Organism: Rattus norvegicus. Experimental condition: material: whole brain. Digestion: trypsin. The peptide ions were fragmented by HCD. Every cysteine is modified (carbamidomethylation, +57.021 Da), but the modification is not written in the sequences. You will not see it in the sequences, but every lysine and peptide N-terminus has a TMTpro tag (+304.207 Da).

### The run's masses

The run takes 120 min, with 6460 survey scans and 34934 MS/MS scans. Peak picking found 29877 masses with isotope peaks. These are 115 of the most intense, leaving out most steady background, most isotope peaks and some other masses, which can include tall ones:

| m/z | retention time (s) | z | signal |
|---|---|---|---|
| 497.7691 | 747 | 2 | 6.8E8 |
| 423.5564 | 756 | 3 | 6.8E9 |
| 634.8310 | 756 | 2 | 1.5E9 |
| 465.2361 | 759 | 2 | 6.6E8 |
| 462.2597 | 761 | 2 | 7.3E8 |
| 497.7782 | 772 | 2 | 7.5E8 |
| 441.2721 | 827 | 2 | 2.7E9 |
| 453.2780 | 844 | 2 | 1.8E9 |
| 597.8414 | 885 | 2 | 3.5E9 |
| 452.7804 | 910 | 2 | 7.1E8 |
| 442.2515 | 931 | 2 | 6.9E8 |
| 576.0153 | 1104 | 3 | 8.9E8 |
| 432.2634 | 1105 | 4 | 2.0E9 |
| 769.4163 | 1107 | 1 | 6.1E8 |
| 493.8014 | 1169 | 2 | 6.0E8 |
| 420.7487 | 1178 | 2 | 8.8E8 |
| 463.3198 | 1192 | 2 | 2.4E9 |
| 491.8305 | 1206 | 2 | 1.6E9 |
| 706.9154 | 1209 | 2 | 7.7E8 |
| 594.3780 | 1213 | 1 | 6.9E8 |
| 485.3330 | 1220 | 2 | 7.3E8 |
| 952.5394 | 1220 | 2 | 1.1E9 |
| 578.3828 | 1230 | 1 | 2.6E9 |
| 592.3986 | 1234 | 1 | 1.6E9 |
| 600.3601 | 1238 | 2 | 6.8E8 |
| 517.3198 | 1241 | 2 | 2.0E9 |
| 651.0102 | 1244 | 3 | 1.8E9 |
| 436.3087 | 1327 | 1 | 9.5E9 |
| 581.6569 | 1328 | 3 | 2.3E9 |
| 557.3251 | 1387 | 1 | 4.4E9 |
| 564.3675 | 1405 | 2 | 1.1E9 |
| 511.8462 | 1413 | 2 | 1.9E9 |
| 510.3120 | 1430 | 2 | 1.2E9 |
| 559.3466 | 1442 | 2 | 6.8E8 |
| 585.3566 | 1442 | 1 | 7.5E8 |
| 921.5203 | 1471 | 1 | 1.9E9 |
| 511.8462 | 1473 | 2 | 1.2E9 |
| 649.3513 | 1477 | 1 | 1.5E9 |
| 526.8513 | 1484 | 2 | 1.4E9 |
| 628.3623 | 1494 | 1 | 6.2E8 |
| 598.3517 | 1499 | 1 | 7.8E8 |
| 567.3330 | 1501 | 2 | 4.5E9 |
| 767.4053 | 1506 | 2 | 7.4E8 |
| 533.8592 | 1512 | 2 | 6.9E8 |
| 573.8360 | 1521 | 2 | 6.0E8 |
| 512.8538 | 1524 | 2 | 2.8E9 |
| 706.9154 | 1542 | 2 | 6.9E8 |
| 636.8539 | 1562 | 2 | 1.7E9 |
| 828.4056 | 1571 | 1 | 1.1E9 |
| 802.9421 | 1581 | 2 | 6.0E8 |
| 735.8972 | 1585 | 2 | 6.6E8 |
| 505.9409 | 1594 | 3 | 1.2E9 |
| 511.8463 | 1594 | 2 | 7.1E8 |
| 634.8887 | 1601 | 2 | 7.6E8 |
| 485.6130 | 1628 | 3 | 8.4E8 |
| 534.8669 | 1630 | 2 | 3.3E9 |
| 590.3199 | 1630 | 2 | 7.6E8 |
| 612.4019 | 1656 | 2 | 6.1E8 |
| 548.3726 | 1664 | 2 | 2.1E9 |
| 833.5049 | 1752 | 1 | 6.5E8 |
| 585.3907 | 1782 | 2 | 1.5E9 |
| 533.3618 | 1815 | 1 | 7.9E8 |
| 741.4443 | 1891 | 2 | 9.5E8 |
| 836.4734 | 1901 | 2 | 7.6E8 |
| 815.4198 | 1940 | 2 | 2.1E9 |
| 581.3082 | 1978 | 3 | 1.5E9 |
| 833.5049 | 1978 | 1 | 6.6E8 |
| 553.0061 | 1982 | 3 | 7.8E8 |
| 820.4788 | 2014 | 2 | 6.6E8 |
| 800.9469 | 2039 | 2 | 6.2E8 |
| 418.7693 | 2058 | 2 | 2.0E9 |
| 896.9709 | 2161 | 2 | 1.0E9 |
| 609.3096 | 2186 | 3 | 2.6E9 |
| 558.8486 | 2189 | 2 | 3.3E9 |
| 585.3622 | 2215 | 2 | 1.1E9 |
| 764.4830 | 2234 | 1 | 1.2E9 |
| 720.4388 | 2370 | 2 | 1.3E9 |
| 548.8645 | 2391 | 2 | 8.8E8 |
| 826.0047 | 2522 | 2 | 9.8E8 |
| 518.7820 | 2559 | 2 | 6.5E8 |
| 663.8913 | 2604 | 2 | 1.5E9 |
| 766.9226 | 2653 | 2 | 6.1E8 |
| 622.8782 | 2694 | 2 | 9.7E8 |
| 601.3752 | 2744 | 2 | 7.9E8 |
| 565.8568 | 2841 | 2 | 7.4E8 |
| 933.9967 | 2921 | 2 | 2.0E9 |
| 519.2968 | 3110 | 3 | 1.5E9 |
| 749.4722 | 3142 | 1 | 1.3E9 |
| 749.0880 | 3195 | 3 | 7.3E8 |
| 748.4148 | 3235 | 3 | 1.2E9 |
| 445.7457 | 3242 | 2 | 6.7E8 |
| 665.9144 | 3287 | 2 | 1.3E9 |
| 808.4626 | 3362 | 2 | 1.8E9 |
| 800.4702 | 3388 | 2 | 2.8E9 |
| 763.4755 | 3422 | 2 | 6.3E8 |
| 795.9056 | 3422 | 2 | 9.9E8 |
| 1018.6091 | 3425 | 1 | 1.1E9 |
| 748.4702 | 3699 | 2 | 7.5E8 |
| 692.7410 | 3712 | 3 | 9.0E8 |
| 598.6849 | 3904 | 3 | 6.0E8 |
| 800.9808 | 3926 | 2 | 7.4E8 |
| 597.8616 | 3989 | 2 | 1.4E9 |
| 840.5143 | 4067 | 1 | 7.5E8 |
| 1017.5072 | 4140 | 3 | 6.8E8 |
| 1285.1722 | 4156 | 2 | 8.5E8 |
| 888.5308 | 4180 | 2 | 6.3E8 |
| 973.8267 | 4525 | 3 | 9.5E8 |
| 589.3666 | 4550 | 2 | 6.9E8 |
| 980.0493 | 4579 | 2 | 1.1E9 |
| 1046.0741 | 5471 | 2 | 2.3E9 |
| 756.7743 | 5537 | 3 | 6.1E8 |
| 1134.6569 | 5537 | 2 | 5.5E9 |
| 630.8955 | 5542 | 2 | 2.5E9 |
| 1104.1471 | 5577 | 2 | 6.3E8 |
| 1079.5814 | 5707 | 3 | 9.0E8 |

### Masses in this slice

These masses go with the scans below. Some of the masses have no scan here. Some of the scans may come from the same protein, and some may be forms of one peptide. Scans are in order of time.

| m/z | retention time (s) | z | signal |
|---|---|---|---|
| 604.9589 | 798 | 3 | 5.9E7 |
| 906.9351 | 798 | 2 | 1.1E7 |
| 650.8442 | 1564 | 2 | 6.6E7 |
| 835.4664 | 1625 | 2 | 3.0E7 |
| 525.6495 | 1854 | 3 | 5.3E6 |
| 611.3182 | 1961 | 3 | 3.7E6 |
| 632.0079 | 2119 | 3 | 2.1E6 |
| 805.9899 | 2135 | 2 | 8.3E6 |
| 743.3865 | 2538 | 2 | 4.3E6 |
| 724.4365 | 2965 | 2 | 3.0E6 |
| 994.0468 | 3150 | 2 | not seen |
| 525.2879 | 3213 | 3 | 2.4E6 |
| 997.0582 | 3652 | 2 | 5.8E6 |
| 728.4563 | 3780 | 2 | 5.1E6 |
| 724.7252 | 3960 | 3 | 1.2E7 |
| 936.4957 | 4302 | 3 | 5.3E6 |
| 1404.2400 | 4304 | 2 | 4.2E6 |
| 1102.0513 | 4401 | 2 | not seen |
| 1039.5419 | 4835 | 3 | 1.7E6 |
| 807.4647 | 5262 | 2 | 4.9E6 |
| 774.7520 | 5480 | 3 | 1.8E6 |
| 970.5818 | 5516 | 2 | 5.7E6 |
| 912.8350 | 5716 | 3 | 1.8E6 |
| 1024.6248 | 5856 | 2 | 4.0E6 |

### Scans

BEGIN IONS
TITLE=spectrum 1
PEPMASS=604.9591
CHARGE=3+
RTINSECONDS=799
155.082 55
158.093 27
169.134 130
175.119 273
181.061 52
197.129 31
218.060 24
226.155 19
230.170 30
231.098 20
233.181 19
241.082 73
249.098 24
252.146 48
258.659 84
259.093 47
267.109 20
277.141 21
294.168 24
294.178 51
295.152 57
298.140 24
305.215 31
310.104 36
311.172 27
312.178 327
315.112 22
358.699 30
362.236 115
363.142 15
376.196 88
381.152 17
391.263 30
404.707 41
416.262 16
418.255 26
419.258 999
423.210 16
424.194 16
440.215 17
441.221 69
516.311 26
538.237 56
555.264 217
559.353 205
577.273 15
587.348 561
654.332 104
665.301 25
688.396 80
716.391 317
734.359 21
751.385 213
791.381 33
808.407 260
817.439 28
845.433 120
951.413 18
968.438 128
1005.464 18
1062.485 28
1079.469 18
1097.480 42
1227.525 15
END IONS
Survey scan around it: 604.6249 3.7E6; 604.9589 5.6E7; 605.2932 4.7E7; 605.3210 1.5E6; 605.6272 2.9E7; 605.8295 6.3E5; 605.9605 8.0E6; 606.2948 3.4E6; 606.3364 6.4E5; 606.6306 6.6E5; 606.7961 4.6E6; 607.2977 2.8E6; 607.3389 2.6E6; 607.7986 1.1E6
Fragment assignments:
  175.12 y1
  312.18 y2
  441.22 y3
  555.26 y4
  654.33 y5
  751.39 y6
  376.20 y6++
  808.41 y7
  404.71 y7++
  968.44 y8
  1097.48 y9
  362.24 b1
  419.26 b2
  516.31 b3
  587.35 b4
  716.39 b5
  845.43 b6
  1005.46 b7
  1062.49 b8
  158.09 y1-NH3
  294.17 y2-H2O
  295.15 y2-NH3
  423.21 y3-H2O
  424.19 y3-NH3
  538.24 y4-NH3
  734.36 y6-NH3
  791.38 y7-NH3
  951.41 y8-NH3
  1079.47 y9-H2O
  391.26 a2
  559.35 a4
  688.40 a5
  817.44 a6
  155.08 int(GP)
  169.13 int(PV-CO)
  197.13 int(PV)
  218.06 int(CG)
  231.10 int(EE-CO)
  241.08 int(EE-H2O)
  249.10 int(EH-H2O)
  259.09 int(EE)
  267.11 int(EH)
  298.14 int(PAE)
  311.17 int(PVN)
  315.11 int(CGP)
  363.14 int(NEH-H2O)
  381.15 int(NEH)
  440.22 int(PVNE)
  577.27 int(PVNEH)
  305.22 tag ion
Peptide call: GGPAEECGPVNEHR
Assignment confidence: 99%
Protein: Metabotropic glutamate receptor 2 (Grm2, P31421)

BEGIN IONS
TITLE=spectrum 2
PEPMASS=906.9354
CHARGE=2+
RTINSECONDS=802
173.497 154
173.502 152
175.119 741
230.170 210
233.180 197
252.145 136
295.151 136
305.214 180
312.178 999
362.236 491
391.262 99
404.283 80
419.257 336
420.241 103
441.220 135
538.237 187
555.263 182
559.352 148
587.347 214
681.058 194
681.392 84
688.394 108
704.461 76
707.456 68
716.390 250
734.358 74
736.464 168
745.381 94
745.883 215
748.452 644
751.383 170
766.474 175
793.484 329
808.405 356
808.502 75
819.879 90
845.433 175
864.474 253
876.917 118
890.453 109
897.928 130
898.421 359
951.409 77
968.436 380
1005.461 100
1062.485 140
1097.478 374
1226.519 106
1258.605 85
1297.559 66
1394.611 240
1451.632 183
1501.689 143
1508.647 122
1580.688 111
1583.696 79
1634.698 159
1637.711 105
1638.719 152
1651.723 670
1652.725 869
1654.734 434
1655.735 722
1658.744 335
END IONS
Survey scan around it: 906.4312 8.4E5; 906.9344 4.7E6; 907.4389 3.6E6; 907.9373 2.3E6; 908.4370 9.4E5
Same neutral mass as scan 1, in a different charge state and at about the same time. Shared peaks include that scan's y1, y2, y3, y4, y6, y7, y8 and y9.
Fragment assignments:
  175.12 y1
  312.18 y2
  441.22 y3
  555.26 y4
  751.38 y6
  808.41 y7
  968.44 y8
  1097.48 y9
  1226.52 y10
  1297.56 y11
  1394.61 y12
  1451.63 y13
  362.24 b1
  419.26 b2
  587.35 b4
  716.39 b5
  845.43 b6
  1005.46 b7
  1062.49 b8
  1258.61 b10
  1501.69 b12
  819.88 b13++
  295.15 y2-NH3
  538.24 y4-NH3
  734.36 y6-NH3
  951.41 y8-NH3
  391.26 a2
  559.35 a4
  688.39 a5
  897.93 prec-H2O++
  898.42 prec-NH3++
  305.21 tag ion
Peptide call: GGPAEECGPVNEHR
Assignment confidence: 99%
Protein: Metabotropic glutamate receptor 2 (Grm2, P31421)

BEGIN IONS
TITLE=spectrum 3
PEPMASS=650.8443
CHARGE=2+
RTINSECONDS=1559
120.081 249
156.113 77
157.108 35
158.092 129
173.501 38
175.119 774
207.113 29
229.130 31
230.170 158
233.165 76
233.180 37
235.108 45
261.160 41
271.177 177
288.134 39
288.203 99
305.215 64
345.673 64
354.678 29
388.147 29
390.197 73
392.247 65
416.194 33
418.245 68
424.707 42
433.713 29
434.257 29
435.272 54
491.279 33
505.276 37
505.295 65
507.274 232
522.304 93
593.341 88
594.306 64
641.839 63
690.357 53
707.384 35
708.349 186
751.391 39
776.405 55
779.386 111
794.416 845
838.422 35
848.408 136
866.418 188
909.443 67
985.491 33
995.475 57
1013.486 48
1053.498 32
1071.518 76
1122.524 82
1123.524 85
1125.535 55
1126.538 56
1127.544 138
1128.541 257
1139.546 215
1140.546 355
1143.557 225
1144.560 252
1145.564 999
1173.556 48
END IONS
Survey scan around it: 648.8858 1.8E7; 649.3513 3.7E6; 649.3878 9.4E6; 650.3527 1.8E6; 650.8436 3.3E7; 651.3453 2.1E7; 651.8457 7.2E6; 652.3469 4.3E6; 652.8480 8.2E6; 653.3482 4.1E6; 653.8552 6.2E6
Fragment assignments:
  175.12 y1
  288.20 y2
  435.27 y3
  522.30 y4
  593.34 y5
  707.38 y6
  794.42 y7
  909.44 y8
  392.25 b1
  507.27 b2
  594.31 b3
  708.35 b4
  779.39 b5
  866.42 b6
  1013.49 b7
  157.11 y1-H2O
  158.09 y1-NH3
  271.18 y2-NH3
  418.25 y3-NH3
  505.28 y4-NH3
  690.36 y6-NH3
  776.41 y7-H2O
  848.41 b6-H2O
  995.48 b7-H2O
  751.39 a5
  838.42 a6
  985.49 a7
  641.84 prec-H2O++
  207.11 int(SF-CO)
  233.17 int(FL-CO)
  235.11 int(SF)
  261.16 int(FL)
  388.15 int(DSNA)
  120.08 Imm-F
  305.22 tag ion
Peptide call: SDSNASFLR
Assignment confidence: 99%
Protein: Ankyrin 2 (Ank2, A0A0G2KAS9)

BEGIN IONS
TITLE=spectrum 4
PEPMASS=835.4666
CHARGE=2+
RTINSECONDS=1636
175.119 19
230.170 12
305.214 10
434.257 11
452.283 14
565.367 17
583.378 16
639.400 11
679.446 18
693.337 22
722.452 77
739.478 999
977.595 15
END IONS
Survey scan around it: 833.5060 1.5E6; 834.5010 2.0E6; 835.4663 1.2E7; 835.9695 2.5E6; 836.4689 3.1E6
Fragment assignments:
  639.40 y3
  977.60 y7
  434.26 b1
  693.34 b4
  452.28 y6-NH3++
  305.21 tag ion
Peptide call: EGSDGPLATSK
Assignment confidence: 90%
Protein: Signal recognition particle receptor subunit alpha (Srpra, Q3KRC3)

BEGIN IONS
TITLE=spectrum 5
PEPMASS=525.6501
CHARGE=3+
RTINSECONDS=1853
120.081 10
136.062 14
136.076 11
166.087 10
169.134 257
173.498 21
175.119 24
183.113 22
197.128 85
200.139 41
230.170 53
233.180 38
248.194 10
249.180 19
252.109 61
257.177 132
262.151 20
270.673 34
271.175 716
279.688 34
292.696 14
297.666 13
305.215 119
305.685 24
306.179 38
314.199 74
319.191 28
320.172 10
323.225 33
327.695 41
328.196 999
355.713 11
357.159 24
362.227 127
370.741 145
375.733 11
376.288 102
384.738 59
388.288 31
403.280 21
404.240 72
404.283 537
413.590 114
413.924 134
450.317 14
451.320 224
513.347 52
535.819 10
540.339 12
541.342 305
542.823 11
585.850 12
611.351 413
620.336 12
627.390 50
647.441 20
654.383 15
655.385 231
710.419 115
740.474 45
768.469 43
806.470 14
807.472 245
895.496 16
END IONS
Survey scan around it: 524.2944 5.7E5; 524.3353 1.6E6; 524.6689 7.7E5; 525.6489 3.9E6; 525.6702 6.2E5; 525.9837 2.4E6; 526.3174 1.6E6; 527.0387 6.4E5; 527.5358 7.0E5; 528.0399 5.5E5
Fragment assignments:
  451.32 y1
  611.35 y2
  306.18 y2++
  710.42 y3
  355.71 y3++
  807.47 y4
  404.24 y4++
  404.28 b1
  541.34 b2
  271.18 b2++
  655.39 b3
  328.20 b3++
  768.47 b4
  384.74 b4++
  297.67 y2-NH3++
  319.19 b3-H2O++
  375.73 b4-H2O++
  376.29 a1
  513.35 a2
  627.39 a3
  740.47 a4
  169.13 int(PV-CO)
  197.13 int(PV)
  252.11 int(HN)
  357.16 int(PVC)
  305.22 tag ion
Peptide call: VHNIPVCK
Assignment confidence: 99%
Protein: cGMP-specific 3',5'-cyclic phosphodiesterase (Pde5a, O54735)

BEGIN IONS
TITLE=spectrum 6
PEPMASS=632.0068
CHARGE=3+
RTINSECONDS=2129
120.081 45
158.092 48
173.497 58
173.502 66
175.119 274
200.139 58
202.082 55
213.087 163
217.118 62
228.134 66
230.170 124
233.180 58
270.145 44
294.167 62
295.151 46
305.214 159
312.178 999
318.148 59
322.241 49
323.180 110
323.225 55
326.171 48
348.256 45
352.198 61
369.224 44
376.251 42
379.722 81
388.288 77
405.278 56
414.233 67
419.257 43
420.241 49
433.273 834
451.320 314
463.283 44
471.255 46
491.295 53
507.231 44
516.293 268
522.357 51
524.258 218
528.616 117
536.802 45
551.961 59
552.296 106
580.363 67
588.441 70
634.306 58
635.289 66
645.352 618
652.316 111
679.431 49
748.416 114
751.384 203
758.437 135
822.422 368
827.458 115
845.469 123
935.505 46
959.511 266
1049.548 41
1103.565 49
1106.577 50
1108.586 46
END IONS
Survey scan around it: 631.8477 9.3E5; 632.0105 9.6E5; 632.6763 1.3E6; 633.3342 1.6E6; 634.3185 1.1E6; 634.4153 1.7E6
Fragment assignments:
  175.12 y1
  312.18 y2
  524.26 y4
  652.32 y5
  751.38 y6
  822.42 y7
  935.51 y8
  1049.55 y9
  433.27 b1
  645.35 b3
  758.44 b4
  845.47 b5
  959.51 b6
  158.09 y1-NH3
  294.17 y2-H2O
  295.15 y2-NH3
  507.23 y4-NH3
  634.31 y5-H2O
  635.29 y5-NH3
  318.15 y5-NH3++
  827.46 b5-H2O
  405.28 a1
  200.14 int(NI-CO)
  202.08 int(SN)
  213.09 int(PD)
  228.13 int(NI)
  326.17 int(PDL)
  305.21 tag ion
Peptide call: QPDLSNIAVQPDHR
Assignment confidence: 99%
Protein: Alpha-1,3-mannosyl-glycoprotein 2-beta-N-acetylglucosaminyltransferase (Mgat1, Q09325)

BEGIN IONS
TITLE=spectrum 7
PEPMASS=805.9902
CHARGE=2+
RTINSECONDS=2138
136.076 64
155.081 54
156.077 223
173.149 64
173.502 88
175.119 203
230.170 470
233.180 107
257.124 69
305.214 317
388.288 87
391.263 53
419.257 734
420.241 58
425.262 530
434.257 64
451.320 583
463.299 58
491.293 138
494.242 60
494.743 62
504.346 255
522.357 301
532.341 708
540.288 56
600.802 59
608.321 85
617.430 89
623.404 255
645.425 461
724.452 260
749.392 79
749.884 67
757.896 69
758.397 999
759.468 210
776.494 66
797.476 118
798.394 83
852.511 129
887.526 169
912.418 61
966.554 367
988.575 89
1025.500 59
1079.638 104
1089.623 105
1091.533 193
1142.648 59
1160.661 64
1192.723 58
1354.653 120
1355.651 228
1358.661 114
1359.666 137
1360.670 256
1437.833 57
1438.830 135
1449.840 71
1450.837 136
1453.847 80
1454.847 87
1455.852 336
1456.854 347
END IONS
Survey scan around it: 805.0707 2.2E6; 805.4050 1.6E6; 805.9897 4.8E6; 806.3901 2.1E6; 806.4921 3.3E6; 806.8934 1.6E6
Fragment assignments:
  451.32 y1
  522.36 y2
  623.40 y3
  724.45 y4
  852.51 y5
  966.55 y6
  1079.64 y7
  1192.72 y8
  419.26 b1
  532.34 b2
  645.43 b3
  759.47 b4
  887.53 b5
  988.58 b6
  1089.62 b7
  1160.66 b8
  1142.65 b8-H2O
  391.26 a1
  504.35 a2
  617.43 a3
  797.48 prec-NH3++
  305.21 tag ion
Peptide call: NLINQTTAK
Assignment confidence: 99%
Protein: Brefeldin A-inhibited guanine nucleotide-exchange protein 2 (Arfgef2, Q7TSU1) (or a close relative)

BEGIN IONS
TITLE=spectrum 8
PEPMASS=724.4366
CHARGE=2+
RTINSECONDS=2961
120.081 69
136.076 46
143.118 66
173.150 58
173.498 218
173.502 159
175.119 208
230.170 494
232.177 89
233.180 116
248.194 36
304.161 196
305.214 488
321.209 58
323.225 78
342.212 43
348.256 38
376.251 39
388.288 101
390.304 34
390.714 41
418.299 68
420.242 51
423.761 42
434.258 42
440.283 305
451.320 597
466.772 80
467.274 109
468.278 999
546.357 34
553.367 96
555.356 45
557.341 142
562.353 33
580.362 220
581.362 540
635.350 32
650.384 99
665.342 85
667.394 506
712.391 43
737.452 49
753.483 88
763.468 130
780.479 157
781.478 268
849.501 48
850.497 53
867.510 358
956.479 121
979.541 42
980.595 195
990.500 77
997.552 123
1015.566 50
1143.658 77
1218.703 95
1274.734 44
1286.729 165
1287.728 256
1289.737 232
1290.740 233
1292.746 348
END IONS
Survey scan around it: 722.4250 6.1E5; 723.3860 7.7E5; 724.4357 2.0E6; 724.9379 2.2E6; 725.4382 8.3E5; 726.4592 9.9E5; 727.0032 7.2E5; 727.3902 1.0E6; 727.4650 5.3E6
Fragment assignments:
  451.32 y1
  580.36 y2
  667.39 y3
  780.48 y4
  867.51 y5
  434.26 y5++
  980.60 y6
  468.28 b1
  581.36 b2
  781.48 b4
  997.55 b6
  562.35 y2-H2O
  849.50 y5-H2O
  650.38 b3-H2O
  763.47 b4-H2O
  850.50 b5-H2O
  979.54 b6-H2O
  440.28 a1
  553.37 a2
  753.48 a4
  136.08 Imm-Y
  305.21 tag ion
Peptide call: YISLSEK
Assignment confidence: 95%
Protein: Phosphatidylinositol 4-kinase alpha (Pi4ka, O08662)

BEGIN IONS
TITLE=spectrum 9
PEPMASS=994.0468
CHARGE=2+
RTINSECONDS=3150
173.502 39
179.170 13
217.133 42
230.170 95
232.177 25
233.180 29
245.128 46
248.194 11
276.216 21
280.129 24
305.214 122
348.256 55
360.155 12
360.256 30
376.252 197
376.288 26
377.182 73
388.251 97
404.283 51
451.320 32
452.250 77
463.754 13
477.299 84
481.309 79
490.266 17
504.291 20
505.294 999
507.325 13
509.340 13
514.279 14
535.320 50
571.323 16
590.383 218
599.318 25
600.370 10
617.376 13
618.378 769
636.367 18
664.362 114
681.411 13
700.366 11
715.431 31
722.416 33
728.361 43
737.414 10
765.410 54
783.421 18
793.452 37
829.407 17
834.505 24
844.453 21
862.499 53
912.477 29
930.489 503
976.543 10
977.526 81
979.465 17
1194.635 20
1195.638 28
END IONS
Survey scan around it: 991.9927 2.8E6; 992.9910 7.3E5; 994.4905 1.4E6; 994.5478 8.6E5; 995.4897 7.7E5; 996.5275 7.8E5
Fragment assignments:
  451.32 y1
  681.41 y3
  1194.64 y8
  404.28 b1
  722.42 b4
  793.45 b5
  376.29 a1
  305.21 tag ion
  1195.64 y8 isotope
Peptide call: VFGNAPPSTMTEK
Assignment confidence: 90%
Protein: WD repeat and FYVE domain-containing protein 3 (Wdfy3, A0A8I6A7K7)

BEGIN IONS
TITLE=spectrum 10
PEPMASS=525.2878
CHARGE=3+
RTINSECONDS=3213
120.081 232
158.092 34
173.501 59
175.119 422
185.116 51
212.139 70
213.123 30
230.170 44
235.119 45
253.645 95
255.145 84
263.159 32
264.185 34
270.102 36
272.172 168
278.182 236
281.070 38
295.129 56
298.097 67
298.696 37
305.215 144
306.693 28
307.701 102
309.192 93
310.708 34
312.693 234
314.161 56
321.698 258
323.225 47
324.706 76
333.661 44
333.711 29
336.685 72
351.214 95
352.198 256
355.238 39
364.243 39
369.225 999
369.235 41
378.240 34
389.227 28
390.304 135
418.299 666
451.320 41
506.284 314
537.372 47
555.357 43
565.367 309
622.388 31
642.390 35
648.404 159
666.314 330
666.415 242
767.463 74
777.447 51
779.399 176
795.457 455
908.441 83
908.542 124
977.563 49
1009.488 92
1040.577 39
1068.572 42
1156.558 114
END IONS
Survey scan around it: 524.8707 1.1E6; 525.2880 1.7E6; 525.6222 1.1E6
Fragment assignments:
  175.12 y1
  272.17 y2
  369.23 y3
  185.12 y3++
  506.28 y4
  253.65 y4++
  666.31 y5
  333.66 y5++
  779.40 y6
  908.44 y7
  1009.49 y8
  1156.56 y9
  418.30 b1
  565.37 b2
  666.42 b3
  795.46 b4
  908.54 b5
  1068.57 b6
  158.09 y1-NH3
  255.15 y2-NH3
  351.21 y3-H2O
  352.20 y3-NH3
  648.40 b3-H2O
  777.45 b4-H2O
  390.30 a1
  537.37 a2
  767.46 a4
  1040.58 a6
  235.12 int(HP)
  270.10 int(CH-CO)
  298.10 int(CH)
  120.08 Imm-F
  305.22 tag ion
Peptide call: LFTELCHPPR
Assignment confidence: 99%
Protein: WD repeat and FYVE domain-containing protein 3 (Wdfy3, A0A8I6A7K7)

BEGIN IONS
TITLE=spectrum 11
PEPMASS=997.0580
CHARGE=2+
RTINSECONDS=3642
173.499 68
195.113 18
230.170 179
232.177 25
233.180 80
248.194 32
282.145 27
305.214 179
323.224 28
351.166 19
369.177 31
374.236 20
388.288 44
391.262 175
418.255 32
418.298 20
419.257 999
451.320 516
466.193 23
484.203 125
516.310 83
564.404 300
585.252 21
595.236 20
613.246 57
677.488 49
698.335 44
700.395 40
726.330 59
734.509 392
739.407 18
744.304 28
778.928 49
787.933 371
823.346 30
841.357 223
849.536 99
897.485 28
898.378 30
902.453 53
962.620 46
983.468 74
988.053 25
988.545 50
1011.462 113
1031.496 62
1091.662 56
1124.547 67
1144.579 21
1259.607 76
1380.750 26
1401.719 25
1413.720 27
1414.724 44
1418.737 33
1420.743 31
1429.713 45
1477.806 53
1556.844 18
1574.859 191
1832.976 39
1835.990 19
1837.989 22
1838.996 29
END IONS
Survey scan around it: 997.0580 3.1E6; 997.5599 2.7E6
Fragment assignments:
  451.32 y1
  564.40 y2
  677.49 y3
  734.51 y4
  849.54 y5
  962.62 y6
  1091.66 y7
  1380.75 y10
  1477.81 y11
  739.41 y11++
  1574.86 y12
  787.93 y12++
  419.26 b1
  516.31 b2
  700.40 b4
  902.45 b6
  1031.50 b7
  1144.58 b8
  1259.61 b9
  1429.71 b11
  1556.84 y12-H2O
  778.93 y12-H2O++
  391.26 a1
  1401.72 a11
  988.05 prec-H2O++
  988.55 prec-NH3++
  195.11 int(PP)
  282.15 int(PPS)
  369.18 int(PPSS)
  484.20 int(PPSSD)
  613.25 int(PPSSDE)
  305.21 tag ion
Peptide call: NPPSSDELDGIIK
Assignment confidence: 99%
Protein: Conserved oligomeric Golgi complex subunit 5 (Cog5, A0A8I6G993)

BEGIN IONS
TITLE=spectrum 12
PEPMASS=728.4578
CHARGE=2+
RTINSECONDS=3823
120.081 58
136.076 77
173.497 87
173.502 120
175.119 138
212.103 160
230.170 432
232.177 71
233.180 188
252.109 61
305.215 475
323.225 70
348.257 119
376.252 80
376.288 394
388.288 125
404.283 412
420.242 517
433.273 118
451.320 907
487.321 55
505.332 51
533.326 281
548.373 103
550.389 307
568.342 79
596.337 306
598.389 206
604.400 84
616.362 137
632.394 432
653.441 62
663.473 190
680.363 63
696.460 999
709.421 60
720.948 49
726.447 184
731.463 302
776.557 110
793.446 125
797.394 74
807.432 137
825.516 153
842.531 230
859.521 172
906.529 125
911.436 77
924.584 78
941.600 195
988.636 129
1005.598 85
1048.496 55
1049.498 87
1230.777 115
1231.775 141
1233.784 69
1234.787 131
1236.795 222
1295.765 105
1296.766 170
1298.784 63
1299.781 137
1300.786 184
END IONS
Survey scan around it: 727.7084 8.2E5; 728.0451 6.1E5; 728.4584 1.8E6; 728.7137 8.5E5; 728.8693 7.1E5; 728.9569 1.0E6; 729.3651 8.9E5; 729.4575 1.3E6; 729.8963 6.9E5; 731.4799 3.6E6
Fragment assignments:
  451.32 y1
  550.39 y2
  663.47 y3
  776.56 y4
  404.28 b1
  680.36 b3
  793.45 b4
  906.53 b5
  1005.60 b6
  988.64 y6-CH4SO
  487.32 b2-CH4SO
  616.36 b3-CH4SO
  842.53 b5-CH4SO
  941.60 b6-CH4SO
  376.29 a1
  696.46 prec-CH4SO++
  305.22 tag ion
Peptide call: VM[+15.9949]ELLVK
Assignment confidence: 98%
Protein: Ankyrin 2 (Ank2, A0A0G2KAS9)

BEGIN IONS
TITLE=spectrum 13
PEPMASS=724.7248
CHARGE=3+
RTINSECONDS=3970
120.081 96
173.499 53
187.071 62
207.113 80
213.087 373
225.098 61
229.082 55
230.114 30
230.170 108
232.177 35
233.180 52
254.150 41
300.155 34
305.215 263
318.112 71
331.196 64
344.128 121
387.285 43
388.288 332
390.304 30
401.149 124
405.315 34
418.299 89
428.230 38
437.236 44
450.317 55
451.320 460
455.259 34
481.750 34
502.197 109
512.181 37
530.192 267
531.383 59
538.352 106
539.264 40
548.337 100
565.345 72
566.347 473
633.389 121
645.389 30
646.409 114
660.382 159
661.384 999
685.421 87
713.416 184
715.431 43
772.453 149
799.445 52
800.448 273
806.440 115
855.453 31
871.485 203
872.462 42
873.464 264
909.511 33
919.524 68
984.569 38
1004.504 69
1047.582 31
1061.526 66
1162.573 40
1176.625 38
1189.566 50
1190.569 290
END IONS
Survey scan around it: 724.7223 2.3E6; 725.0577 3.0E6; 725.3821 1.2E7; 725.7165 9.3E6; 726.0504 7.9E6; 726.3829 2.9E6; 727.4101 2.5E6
Fragment assignments:
  451.32 y1
  538.35 y2
  685.42 y3
  772.45 y4
  909.51 y5
  455.26 y5++
  418.30 b1
  531.38 b2
  646.41 b3
  806.44 b4
  919.52 b5
  1047.58 b6
  1176.63 b7
  390.30 a1
  120.08 Imm-F
  305.22 tag ion
Peptide call: LLDCLQESHSFSK
Assignment confidence: 99%
Protein: Brefeldin A-inhibited guanine nucleotide-exchange protein 2 (Arfgef2, Q7TSU1)

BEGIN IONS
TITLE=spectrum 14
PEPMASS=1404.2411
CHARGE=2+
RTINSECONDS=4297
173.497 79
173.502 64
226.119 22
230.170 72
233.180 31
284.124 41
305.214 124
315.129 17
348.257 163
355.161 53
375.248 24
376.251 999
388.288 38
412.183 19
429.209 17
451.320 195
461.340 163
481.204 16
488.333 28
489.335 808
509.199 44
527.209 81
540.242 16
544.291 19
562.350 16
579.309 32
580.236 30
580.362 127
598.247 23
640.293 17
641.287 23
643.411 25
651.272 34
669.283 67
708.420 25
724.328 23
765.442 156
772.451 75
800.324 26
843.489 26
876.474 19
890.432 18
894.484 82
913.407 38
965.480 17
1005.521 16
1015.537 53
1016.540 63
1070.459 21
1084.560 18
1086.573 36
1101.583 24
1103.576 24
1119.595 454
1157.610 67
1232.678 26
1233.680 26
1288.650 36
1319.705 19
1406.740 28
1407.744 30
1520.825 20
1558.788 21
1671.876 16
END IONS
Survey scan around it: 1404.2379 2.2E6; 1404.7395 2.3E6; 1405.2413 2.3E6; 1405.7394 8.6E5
Fragment assignments:
  451.32 y1
  580.36 y2
  708.42 y3
  765.44 y4
  894.48 y5
  1119.60 y7
  1232.68 y8
  1319.71 y9
  1406.74 y10
  376.25 b1
  489.34 b2
  643.41 b4
  772.45 b5
  843.49 b6
  1015.54 b8
  1086.57 b9
  1157.61 b10
  1288.65 b11
  562.35 y2-H2O
  876.47 y5-H2O
  1005.52 y6-NH3
  1101.58 y7-H2O
  348.26 a1
  461.34 a2
  226.12 int(PQ)
  284.12 int(PGE)
  315.13 int(QEG)
  355.16 int(PQE)
  412.18 int(PQEG)
  527.21 int(PGEAGD)
  540.24 int(PQEGQ)
  669.28 int(PQEGQE)
  305.21 tag ion
  1016.54 b8 isotope
  1233.68 y8 isotope
  1407.74 y10 isotope
Peptide call: AIPGEAGDAAMLSSLPQEGQEK
Assignment confidence: 99%
Protein: Regulator of microtubule dynamics protein 3 (Rmdn3, Q66H15)

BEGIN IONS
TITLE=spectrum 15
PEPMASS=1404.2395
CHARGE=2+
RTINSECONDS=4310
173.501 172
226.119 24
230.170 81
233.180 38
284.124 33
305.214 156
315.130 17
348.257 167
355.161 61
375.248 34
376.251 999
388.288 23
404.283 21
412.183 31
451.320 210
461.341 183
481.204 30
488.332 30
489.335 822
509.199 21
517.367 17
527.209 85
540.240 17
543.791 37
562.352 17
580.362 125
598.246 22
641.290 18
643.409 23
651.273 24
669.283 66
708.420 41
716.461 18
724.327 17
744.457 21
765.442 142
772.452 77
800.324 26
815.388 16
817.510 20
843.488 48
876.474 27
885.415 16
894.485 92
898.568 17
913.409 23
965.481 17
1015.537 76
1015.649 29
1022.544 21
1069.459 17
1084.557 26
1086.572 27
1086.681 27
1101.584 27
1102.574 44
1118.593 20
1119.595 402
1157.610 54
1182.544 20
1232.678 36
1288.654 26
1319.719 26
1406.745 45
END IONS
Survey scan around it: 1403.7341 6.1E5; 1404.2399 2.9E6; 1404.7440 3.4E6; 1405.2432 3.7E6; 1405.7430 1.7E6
Same precursor as scan 14 and at about the same time. The peaks in common include scan 14's y2, y3, y4, y5, y7, y8, y9 and y10.
Fragment assignments:
  451.32 y1
  580.36 y2
  708.42 y3
  765.44 y4
  894.49 y5
  1022.54 y6
  1119.60 y7
  1232.68 y8
  1319.72 y9
  1406.75 y10
  376.25 b1
  489.34 b2
  643.41 b4
  772.45 b5
  843.49 b6
  1015.54 b8
  1086.57 b9
  1157.61 b10
  1288.65 b11
  562.35 y2-H2O
  876.47 y5-H2O
  1101.58 y7-H2O
  1102.57 y7-NH3
  348.26 a1
  461.34 a2
  744.46 a5
  226.12 int(PQ)
  284.12 int(PGE)
  315.13 int(QEG)
  355.16 int(PQE)
  412.18 int(PQEG)
  527.21 int(PGEAGD)
  540.24 int(PQEGQ)
  669.28 int(PQEGQE)
  305.21 tag ion
Peptide call: AIPGEAGDAAMLSSLPQEGQEK
Assignment confidence: 99%
Protein: Regulator of microtubule dynamics protein 3 (Rmdn3, Q66H15)

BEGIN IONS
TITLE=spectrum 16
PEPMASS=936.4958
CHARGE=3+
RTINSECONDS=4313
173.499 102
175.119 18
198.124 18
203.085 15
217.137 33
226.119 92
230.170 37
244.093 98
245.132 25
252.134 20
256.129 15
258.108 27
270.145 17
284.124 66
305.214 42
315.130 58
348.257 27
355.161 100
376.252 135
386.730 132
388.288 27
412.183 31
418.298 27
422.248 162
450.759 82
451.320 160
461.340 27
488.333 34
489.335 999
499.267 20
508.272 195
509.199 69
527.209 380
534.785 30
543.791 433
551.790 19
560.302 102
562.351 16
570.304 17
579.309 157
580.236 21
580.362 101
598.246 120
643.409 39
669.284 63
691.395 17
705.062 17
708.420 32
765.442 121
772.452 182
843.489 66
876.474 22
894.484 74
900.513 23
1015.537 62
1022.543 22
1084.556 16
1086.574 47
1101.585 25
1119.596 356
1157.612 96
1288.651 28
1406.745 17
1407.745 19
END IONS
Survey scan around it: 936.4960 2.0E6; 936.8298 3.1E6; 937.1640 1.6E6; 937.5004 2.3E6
Same neutral mass as scan 15, at another charge and at about the same time. Shared peaks include scan 15's y1, y2, y3, y4, y5, y6, y7 and y10.
Fragment assignments:
  451.32 y1
  580.36 y2
  708.42 y3
  765.44 y4
  894.48 y5
  1022.54 y6
  1119.60 y7
  560.30 y7++
  1406.75 y10
  376.25 b1
  489.34 b2
  643.41 b4
  772.45 b5
  843.49 b6
  900.51 b7
  1015.54 b8
  1086.57 b9
  1157.61 b10
  1288.65 b11
  562.35 y2-H2O
  691.40 y3-NH3
  876.47 y5-H2O
  1101.59 y7-H2O
  551.79 y7-NH3++
  348.26 a1
  461.34 a2
  198.12 int(PQ-CO)
  203.09 int(AM)
  217.14 int(ML-CO)
  226.12 int(PQ)
  244.09 int(AGD)
  245.13 int(ML)
  258.11 int(QE)
  284.12 int(PGE)
  315.13 int(QEG)
  355.16 int(PQE)
  412.18 int(PQEG)
  527.21 int(PGEAGD)
  669.28 int(PQEGQE)
  305.21 tag ion
  1407.75 y10 isotope
Peptide call: AIPGEAGDAAMLSSLPQEGQEK
Assignment confidence: 99%
Protein: Regulator of microtubule dynamics protein 3 (Rmdn3, Q66H15)

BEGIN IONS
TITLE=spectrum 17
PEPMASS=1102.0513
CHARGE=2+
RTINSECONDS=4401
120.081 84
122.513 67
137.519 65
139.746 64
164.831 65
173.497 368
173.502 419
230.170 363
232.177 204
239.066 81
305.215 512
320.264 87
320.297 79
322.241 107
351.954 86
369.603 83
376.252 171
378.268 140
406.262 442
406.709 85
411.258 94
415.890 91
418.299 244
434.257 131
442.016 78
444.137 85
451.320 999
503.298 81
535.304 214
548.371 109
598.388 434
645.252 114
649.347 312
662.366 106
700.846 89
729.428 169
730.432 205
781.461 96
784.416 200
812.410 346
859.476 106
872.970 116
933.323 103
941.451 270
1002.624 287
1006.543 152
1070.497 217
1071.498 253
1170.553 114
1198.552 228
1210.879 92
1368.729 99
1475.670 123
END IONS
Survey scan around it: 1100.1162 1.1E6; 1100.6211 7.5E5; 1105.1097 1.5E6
Fragment assignments:
  451.32 y1
  598.39 y2
  729.43 y3
  406.26 b1
  535.30 b2
  649.35 b3
  812.41 b4
  941.45 b5
  1070.50 b6
  1198.55 b7
  378.27 a1
  784.42 a4
  1170.55 a7
  120.08 Imm-F
  305.22 tag ion
  1071.50 b6 isotope
Peptide call: TENYEEQFEMFK
Assignment confidence: 99%
Protein: Complement component C9 (C9, Q62930)

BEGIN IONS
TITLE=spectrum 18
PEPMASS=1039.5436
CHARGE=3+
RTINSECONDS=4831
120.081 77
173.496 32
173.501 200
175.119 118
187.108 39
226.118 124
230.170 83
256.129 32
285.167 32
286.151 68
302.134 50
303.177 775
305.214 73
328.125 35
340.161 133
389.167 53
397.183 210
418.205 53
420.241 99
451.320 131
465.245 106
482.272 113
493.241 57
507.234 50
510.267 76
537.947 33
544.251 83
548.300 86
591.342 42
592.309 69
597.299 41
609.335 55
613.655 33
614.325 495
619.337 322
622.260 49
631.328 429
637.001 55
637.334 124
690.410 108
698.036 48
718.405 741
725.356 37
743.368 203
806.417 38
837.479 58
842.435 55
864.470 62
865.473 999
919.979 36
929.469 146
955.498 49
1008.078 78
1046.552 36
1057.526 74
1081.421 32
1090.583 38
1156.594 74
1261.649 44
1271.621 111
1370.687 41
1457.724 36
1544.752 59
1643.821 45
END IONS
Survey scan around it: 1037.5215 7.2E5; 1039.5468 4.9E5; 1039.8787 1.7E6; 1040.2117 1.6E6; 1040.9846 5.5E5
Fragment assignments:
  175.12 y1
  303.18 y2
  418.21 y3
  614.33 y5
  743.37 y6
  842.44 y7
  929.47 y8
  1057.53 y9
  1156.59 y10
  1271.62 y11
  1370.69 y12
  1457.72 y13
  1544.75 y14
  1643.82 y15
  420.24 b1
  548.30 b2
  619.34 b3
  718.41 b4
  865.47 b5
  1090.58 b7
  1261.65 b9
  285.17 y2-H2O
  286.15 y2-NH3
  597.30 y5-NH3
  725.36 y6-H2O
  919.98 y17-NH3++
  591.34 a3
  690.41 a4
  837.48 a5
  187.11 int(VS)
  226.12 int(PQ)
  302.13 int(SVD)
  340.16 int(PQN)
  389.17 int(SSVD)
  397.18 int(PQNG)
  510.27 int(PQNGL)
  609.34 int(PQNGLV)
  120.08 Imm-F
  305.21 tag ion
Peptide call: DQAVFPQNGLVVSSVDVQSVEPVDQR
Assignment confidence: 99%
Protein: Major vault protein (Mvp, Q62667)

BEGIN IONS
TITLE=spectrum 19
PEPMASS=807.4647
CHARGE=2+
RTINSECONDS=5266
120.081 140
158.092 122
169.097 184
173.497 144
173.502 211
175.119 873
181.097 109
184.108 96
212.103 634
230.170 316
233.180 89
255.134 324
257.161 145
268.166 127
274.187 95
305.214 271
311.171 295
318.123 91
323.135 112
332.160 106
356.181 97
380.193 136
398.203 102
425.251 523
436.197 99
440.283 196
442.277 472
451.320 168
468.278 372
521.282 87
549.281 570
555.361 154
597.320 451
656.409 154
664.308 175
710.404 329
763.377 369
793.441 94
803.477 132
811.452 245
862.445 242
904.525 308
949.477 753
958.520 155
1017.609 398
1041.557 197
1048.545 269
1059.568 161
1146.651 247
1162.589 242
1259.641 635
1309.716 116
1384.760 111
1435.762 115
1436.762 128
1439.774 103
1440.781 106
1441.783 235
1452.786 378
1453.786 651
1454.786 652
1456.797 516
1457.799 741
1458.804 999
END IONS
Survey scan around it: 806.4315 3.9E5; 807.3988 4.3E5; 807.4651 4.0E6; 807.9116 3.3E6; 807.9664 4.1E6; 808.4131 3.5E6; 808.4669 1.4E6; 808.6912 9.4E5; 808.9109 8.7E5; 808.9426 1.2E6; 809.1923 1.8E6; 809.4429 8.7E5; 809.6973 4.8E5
Fragment assignments:
  175.12 y1
  274.19 y2
  442.28 y4
  555.36 y5
  656.41 y6
  803.48 y7
  904.53 y8
  1017.61 y9
  1146.65 y10
  468.28 b1
  597.32 b2
  710.40 b3
  811.45 b4
  958.52 b5
  1059.57 b6
  158.09 y1-NH3
  257.16 y2-NH3
  425.25 y4-NH3
  793.44 b4-H2O
  1041.56 b6-H2O
  440.28 a1
  268.17 int(PAV)
  120.08 Imm-F
  305.21 tag ion
Peptide call: YEITFTLPAVR
Assignment confidence: 99%
Protein: Adipose-secreted signaling protein (Adissp, Q4KM45)

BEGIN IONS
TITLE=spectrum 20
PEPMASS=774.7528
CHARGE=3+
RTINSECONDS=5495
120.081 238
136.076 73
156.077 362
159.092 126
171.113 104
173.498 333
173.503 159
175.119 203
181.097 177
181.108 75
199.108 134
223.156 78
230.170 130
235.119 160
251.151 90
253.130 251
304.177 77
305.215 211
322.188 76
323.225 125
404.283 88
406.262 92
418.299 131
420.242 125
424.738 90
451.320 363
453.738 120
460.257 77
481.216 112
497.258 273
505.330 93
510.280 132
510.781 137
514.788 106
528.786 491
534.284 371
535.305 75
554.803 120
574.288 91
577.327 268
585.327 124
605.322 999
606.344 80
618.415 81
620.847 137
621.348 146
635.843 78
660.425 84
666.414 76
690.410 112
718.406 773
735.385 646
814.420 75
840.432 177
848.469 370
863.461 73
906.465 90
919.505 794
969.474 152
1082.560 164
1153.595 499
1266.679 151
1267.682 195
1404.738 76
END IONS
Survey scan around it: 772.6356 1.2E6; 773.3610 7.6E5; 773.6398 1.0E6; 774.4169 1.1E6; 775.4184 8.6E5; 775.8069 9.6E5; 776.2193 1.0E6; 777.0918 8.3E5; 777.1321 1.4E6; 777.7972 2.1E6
Fragment assignments:
  175.12 y1
  497.26 y4
  840.43 y7
  969.47 y8
  1082.56 y9
  1153.60 y10
  1266.68 y11
  406.26 b1
  535.31 b2
  606.34 b3
  735.39 b4
  848.47 b5
  919.51 b6
  528.79 b7++
  585.33 b8++
  620.85 b9++
  322.19 int(IAH)
  305.22 tag ion
  621.35 b9++ isotope
  1267.68 y11 isotope
Peptide call: TEAEIAHIALETLEGHQR
Assignment confidence: 99%
Protein: Flotillin-1 (Flot1, Q9Z1E1)

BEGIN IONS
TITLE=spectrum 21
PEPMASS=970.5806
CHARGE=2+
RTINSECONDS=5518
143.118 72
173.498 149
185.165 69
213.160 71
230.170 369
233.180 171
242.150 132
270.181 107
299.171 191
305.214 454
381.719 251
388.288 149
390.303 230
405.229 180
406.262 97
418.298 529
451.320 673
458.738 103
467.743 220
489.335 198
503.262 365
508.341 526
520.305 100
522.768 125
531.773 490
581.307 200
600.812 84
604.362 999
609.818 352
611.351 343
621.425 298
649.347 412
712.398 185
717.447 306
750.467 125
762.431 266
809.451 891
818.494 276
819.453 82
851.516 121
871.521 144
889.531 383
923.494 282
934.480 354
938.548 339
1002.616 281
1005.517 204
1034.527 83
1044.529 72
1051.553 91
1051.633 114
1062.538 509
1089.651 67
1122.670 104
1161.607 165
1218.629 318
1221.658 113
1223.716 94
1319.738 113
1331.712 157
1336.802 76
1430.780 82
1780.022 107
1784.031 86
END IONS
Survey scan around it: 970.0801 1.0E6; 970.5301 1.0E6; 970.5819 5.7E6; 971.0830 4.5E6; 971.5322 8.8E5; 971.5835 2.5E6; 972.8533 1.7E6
Fragment assignments:
  451.32 y1
  508.34 y2
  621.43 y3
  750.47 y4
  851.52 y5
  938.55 y6
  1051.63 y7
  1122.67 y8
  1223.72 y9
  1336.80 y10
  418.30 b1
  489.34 b2
  604.36 b3
  717.45 b4
  818.49 b5
  889.53 b6
  1002.62 b7
  1089.65 b8
  1319.74 b10
  871.52 b6-H2O
  390.30 a1
  305.21 tag ion
Peptide call: LADITAISTELGK
Assignment confidence: 99%
Protein: Pleckstrin homology domain-containing family M member 2 (Plekhm2, D4A932)

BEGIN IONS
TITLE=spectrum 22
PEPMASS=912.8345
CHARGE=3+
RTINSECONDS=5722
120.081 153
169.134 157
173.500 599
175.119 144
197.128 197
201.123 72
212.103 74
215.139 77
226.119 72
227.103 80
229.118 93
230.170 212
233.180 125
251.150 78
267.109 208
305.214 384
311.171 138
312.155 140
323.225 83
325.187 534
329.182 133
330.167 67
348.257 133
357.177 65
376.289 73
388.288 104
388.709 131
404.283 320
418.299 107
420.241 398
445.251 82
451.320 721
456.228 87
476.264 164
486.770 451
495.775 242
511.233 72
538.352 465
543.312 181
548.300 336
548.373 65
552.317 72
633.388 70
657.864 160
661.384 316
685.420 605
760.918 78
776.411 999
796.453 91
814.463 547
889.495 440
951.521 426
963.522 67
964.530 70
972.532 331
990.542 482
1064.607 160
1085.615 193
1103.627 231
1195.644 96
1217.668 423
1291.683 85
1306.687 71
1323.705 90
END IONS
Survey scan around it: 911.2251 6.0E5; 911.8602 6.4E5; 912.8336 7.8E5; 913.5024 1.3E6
Fragment assignments:
  451.32 y1
  538.35 y2
  685.42 y3
  814.46 y4
  951.52 y5
  476.26 y5++
  1064.61 y6
  1195.64 y7
  1323.71 y8
  420.24 b1
  548.30 b2
  661.38 b3
  776.41 b4
  889.50 b5
  990.54 b6
  1103.63 b7
  1217.67 b8
  796.45 y4-H2O
  1306.69 y8-NH3
  972.53 b6-H2O
  1085.62 b7-H2O
  633.39 a3
  169.13 int(PV-CO)
  197.13 int(PV)
  201.12 int(ID-CO)
  212.10 int(NP)
  215.14 int(IT)
  229.12 int(ID)
  251.15 int(LH)
  267.11 int(HE)
  311.17 int(NPV)
  312.16 int(DIT-H2O)
  325.19 int(INP)
  329.18 int(TIN)
  330.17 int(DIT)
  357.18 int(QID)
  456.23 int(PVQM)
  511.23 int(MLHE)
  120.08 Imm-F
  305.21 tag ion
Peptide call: DQIDITINPVQMLHEFSK
Assignment confidence: 99%
Protein: ADAM metallopeptidase domain 23 (Adam23, A0A8I6AMQ9)

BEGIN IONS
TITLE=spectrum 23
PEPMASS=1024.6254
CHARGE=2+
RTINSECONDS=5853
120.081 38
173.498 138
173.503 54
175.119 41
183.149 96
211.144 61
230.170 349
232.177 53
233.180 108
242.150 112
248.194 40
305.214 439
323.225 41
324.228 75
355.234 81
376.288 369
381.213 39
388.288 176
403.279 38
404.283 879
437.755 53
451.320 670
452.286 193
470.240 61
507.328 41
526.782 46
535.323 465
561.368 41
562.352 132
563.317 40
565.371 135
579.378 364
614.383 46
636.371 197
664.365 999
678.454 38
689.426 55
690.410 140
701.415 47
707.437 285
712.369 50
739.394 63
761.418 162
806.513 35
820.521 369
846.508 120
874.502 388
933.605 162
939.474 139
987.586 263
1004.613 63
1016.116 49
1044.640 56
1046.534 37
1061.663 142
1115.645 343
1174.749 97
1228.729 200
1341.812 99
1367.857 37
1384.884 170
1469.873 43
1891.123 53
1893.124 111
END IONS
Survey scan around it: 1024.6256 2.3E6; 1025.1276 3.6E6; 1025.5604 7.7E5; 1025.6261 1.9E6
Fragment assignments:
  451.32 y1
  579.38 y2
  707.44 y3
  820.52 y4
  933.61 y5
  1061.66 y6
  1174.75 y7
  1384.88 y9
  404.28 b1
  535.32 b2
  664.37 b3
  761.42 b4
  874.50 b5
  987.59 b6
  1115.65 b7
  1228.73 b8
  1341.81 b9
  1469.87 b10
  561.37 y2-H2O
  562.35 y2-NH3
  689.43 y3-H2O
  690.41 y3-NH3
  1044.64 y6-NH3
  1367.86 y9-NH3
  376.29 a1
  507.33 a2
  636.37 a3
  846.51 a5
  1016.12 prec-NH3++
  183.15 int(PI-CO)
  211.14 int(PI)
  242.15 int(LQ)
  324.23 int(PIL)
  355.23 int(ILQ)
  452.29 int(PILQ)
  565.37 int(PILQI)
  678.45 int(PILQIL)
  305.21 tag ion
Peptide call: VMEPILQILQQK
Assignment confidence: 99%
Protein: Phosphatidylinositol 4-kinase alpha (Pi4ka, O08662)

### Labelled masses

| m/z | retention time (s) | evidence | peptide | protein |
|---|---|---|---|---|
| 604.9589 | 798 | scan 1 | GGPAEECGPVNEHR | Grm2 |
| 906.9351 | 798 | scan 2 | GGPAEECGPVNEHR | Grm2 |
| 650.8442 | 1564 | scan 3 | SDSNASFLR | Ank2 |
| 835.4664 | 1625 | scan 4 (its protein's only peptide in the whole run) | EGSDGPLATSK | Srpra (rests on one peptide) |
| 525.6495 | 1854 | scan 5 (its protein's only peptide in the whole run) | VHNIPVCK | Pde5a (rests on one peptide) |
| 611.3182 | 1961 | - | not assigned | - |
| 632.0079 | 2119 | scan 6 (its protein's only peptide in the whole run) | QPDLSNIAVQPDHR | Mgat1 (rests on one peptide) |
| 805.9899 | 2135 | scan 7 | NLINQTTAK | Arfgef2 (or a close relative) |
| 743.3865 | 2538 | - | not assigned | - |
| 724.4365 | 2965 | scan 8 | YISLSEK | Pi4ka |
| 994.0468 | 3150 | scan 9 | VFGNAPPSTMTEK | Wdfy3 |
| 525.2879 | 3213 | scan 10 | LFTELCHPPR | Wdfy3 |
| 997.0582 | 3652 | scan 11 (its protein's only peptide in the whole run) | NPPSSDELDGIIK | Cog5 (rests on one peptide) |
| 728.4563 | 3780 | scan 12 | VM[+15.9949]ELLVK | Ank2 |
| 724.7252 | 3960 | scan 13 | LLDCLQESHSFSK | Arfgef2 |
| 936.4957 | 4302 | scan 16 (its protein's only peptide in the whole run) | AIPGEAGDAAMLSSLPQEGQEK | Rmdn3 (rests on one peptide) |
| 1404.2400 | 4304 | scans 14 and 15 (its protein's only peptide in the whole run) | AIPGEAGDAAMLSSLPQEGQEK | Rmdn3 (rests on one peptide) |
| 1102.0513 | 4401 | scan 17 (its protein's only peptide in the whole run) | TENYEEQFEMFK | C9 (rests on one peptide) |
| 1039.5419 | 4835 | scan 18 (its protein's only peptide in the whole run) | DQAVFPQNGLVVSSVDVQSVEPVDQR | Mvp (rests on one peptide) |
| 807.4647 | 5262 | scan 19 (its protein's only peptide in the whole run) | YEITFTLPAVR | Adissp (rests on one peptide) |
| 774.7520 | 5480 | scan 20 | TEAEIAHIALETLEGHQR | Flot1 |
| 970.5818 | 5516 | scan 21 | LADITAISTELGK | Plekhm2 |
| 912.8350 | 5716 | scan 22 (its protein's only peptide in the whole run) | DQIDITINPVQMLHEFSK | Adam23 (rests on one peptide) |
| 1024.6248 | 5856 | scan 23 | VMEPILQILQQK | Pi4ka |

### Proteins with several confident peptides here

- Scans 3 and 12: 2 peptides of Ankyrin 2 (Ank2, A0A0G2KAS9). These scans cover residues 44-52 and 428-434 of its 4013 residues.
- Scans 7 and 13: 2 peptides of Brefeldin A-inhibited guanine nucleotide-exchange protein 2 (Arfgef2, Q7TSU1). These scans cover residues 175-183 and 1621-1633 of its 1791 residues. 1 of the peptides could also come from a close relative.
- Scans 8 and 23: 2 peptides of Phosphatidylinositol 4-kinase alpha (Pi4ka, O08662). These scans cover residues 627-638 and 1526-1532 of its 2096 residues.
- Scans 9 and 10: 2 peptides of WD repeat and FYVE domain-containing protein 3 (Wdfy3, A0A8I6A7K7). These scans cover residues 31-40 and 61-73 of its 3525 residues.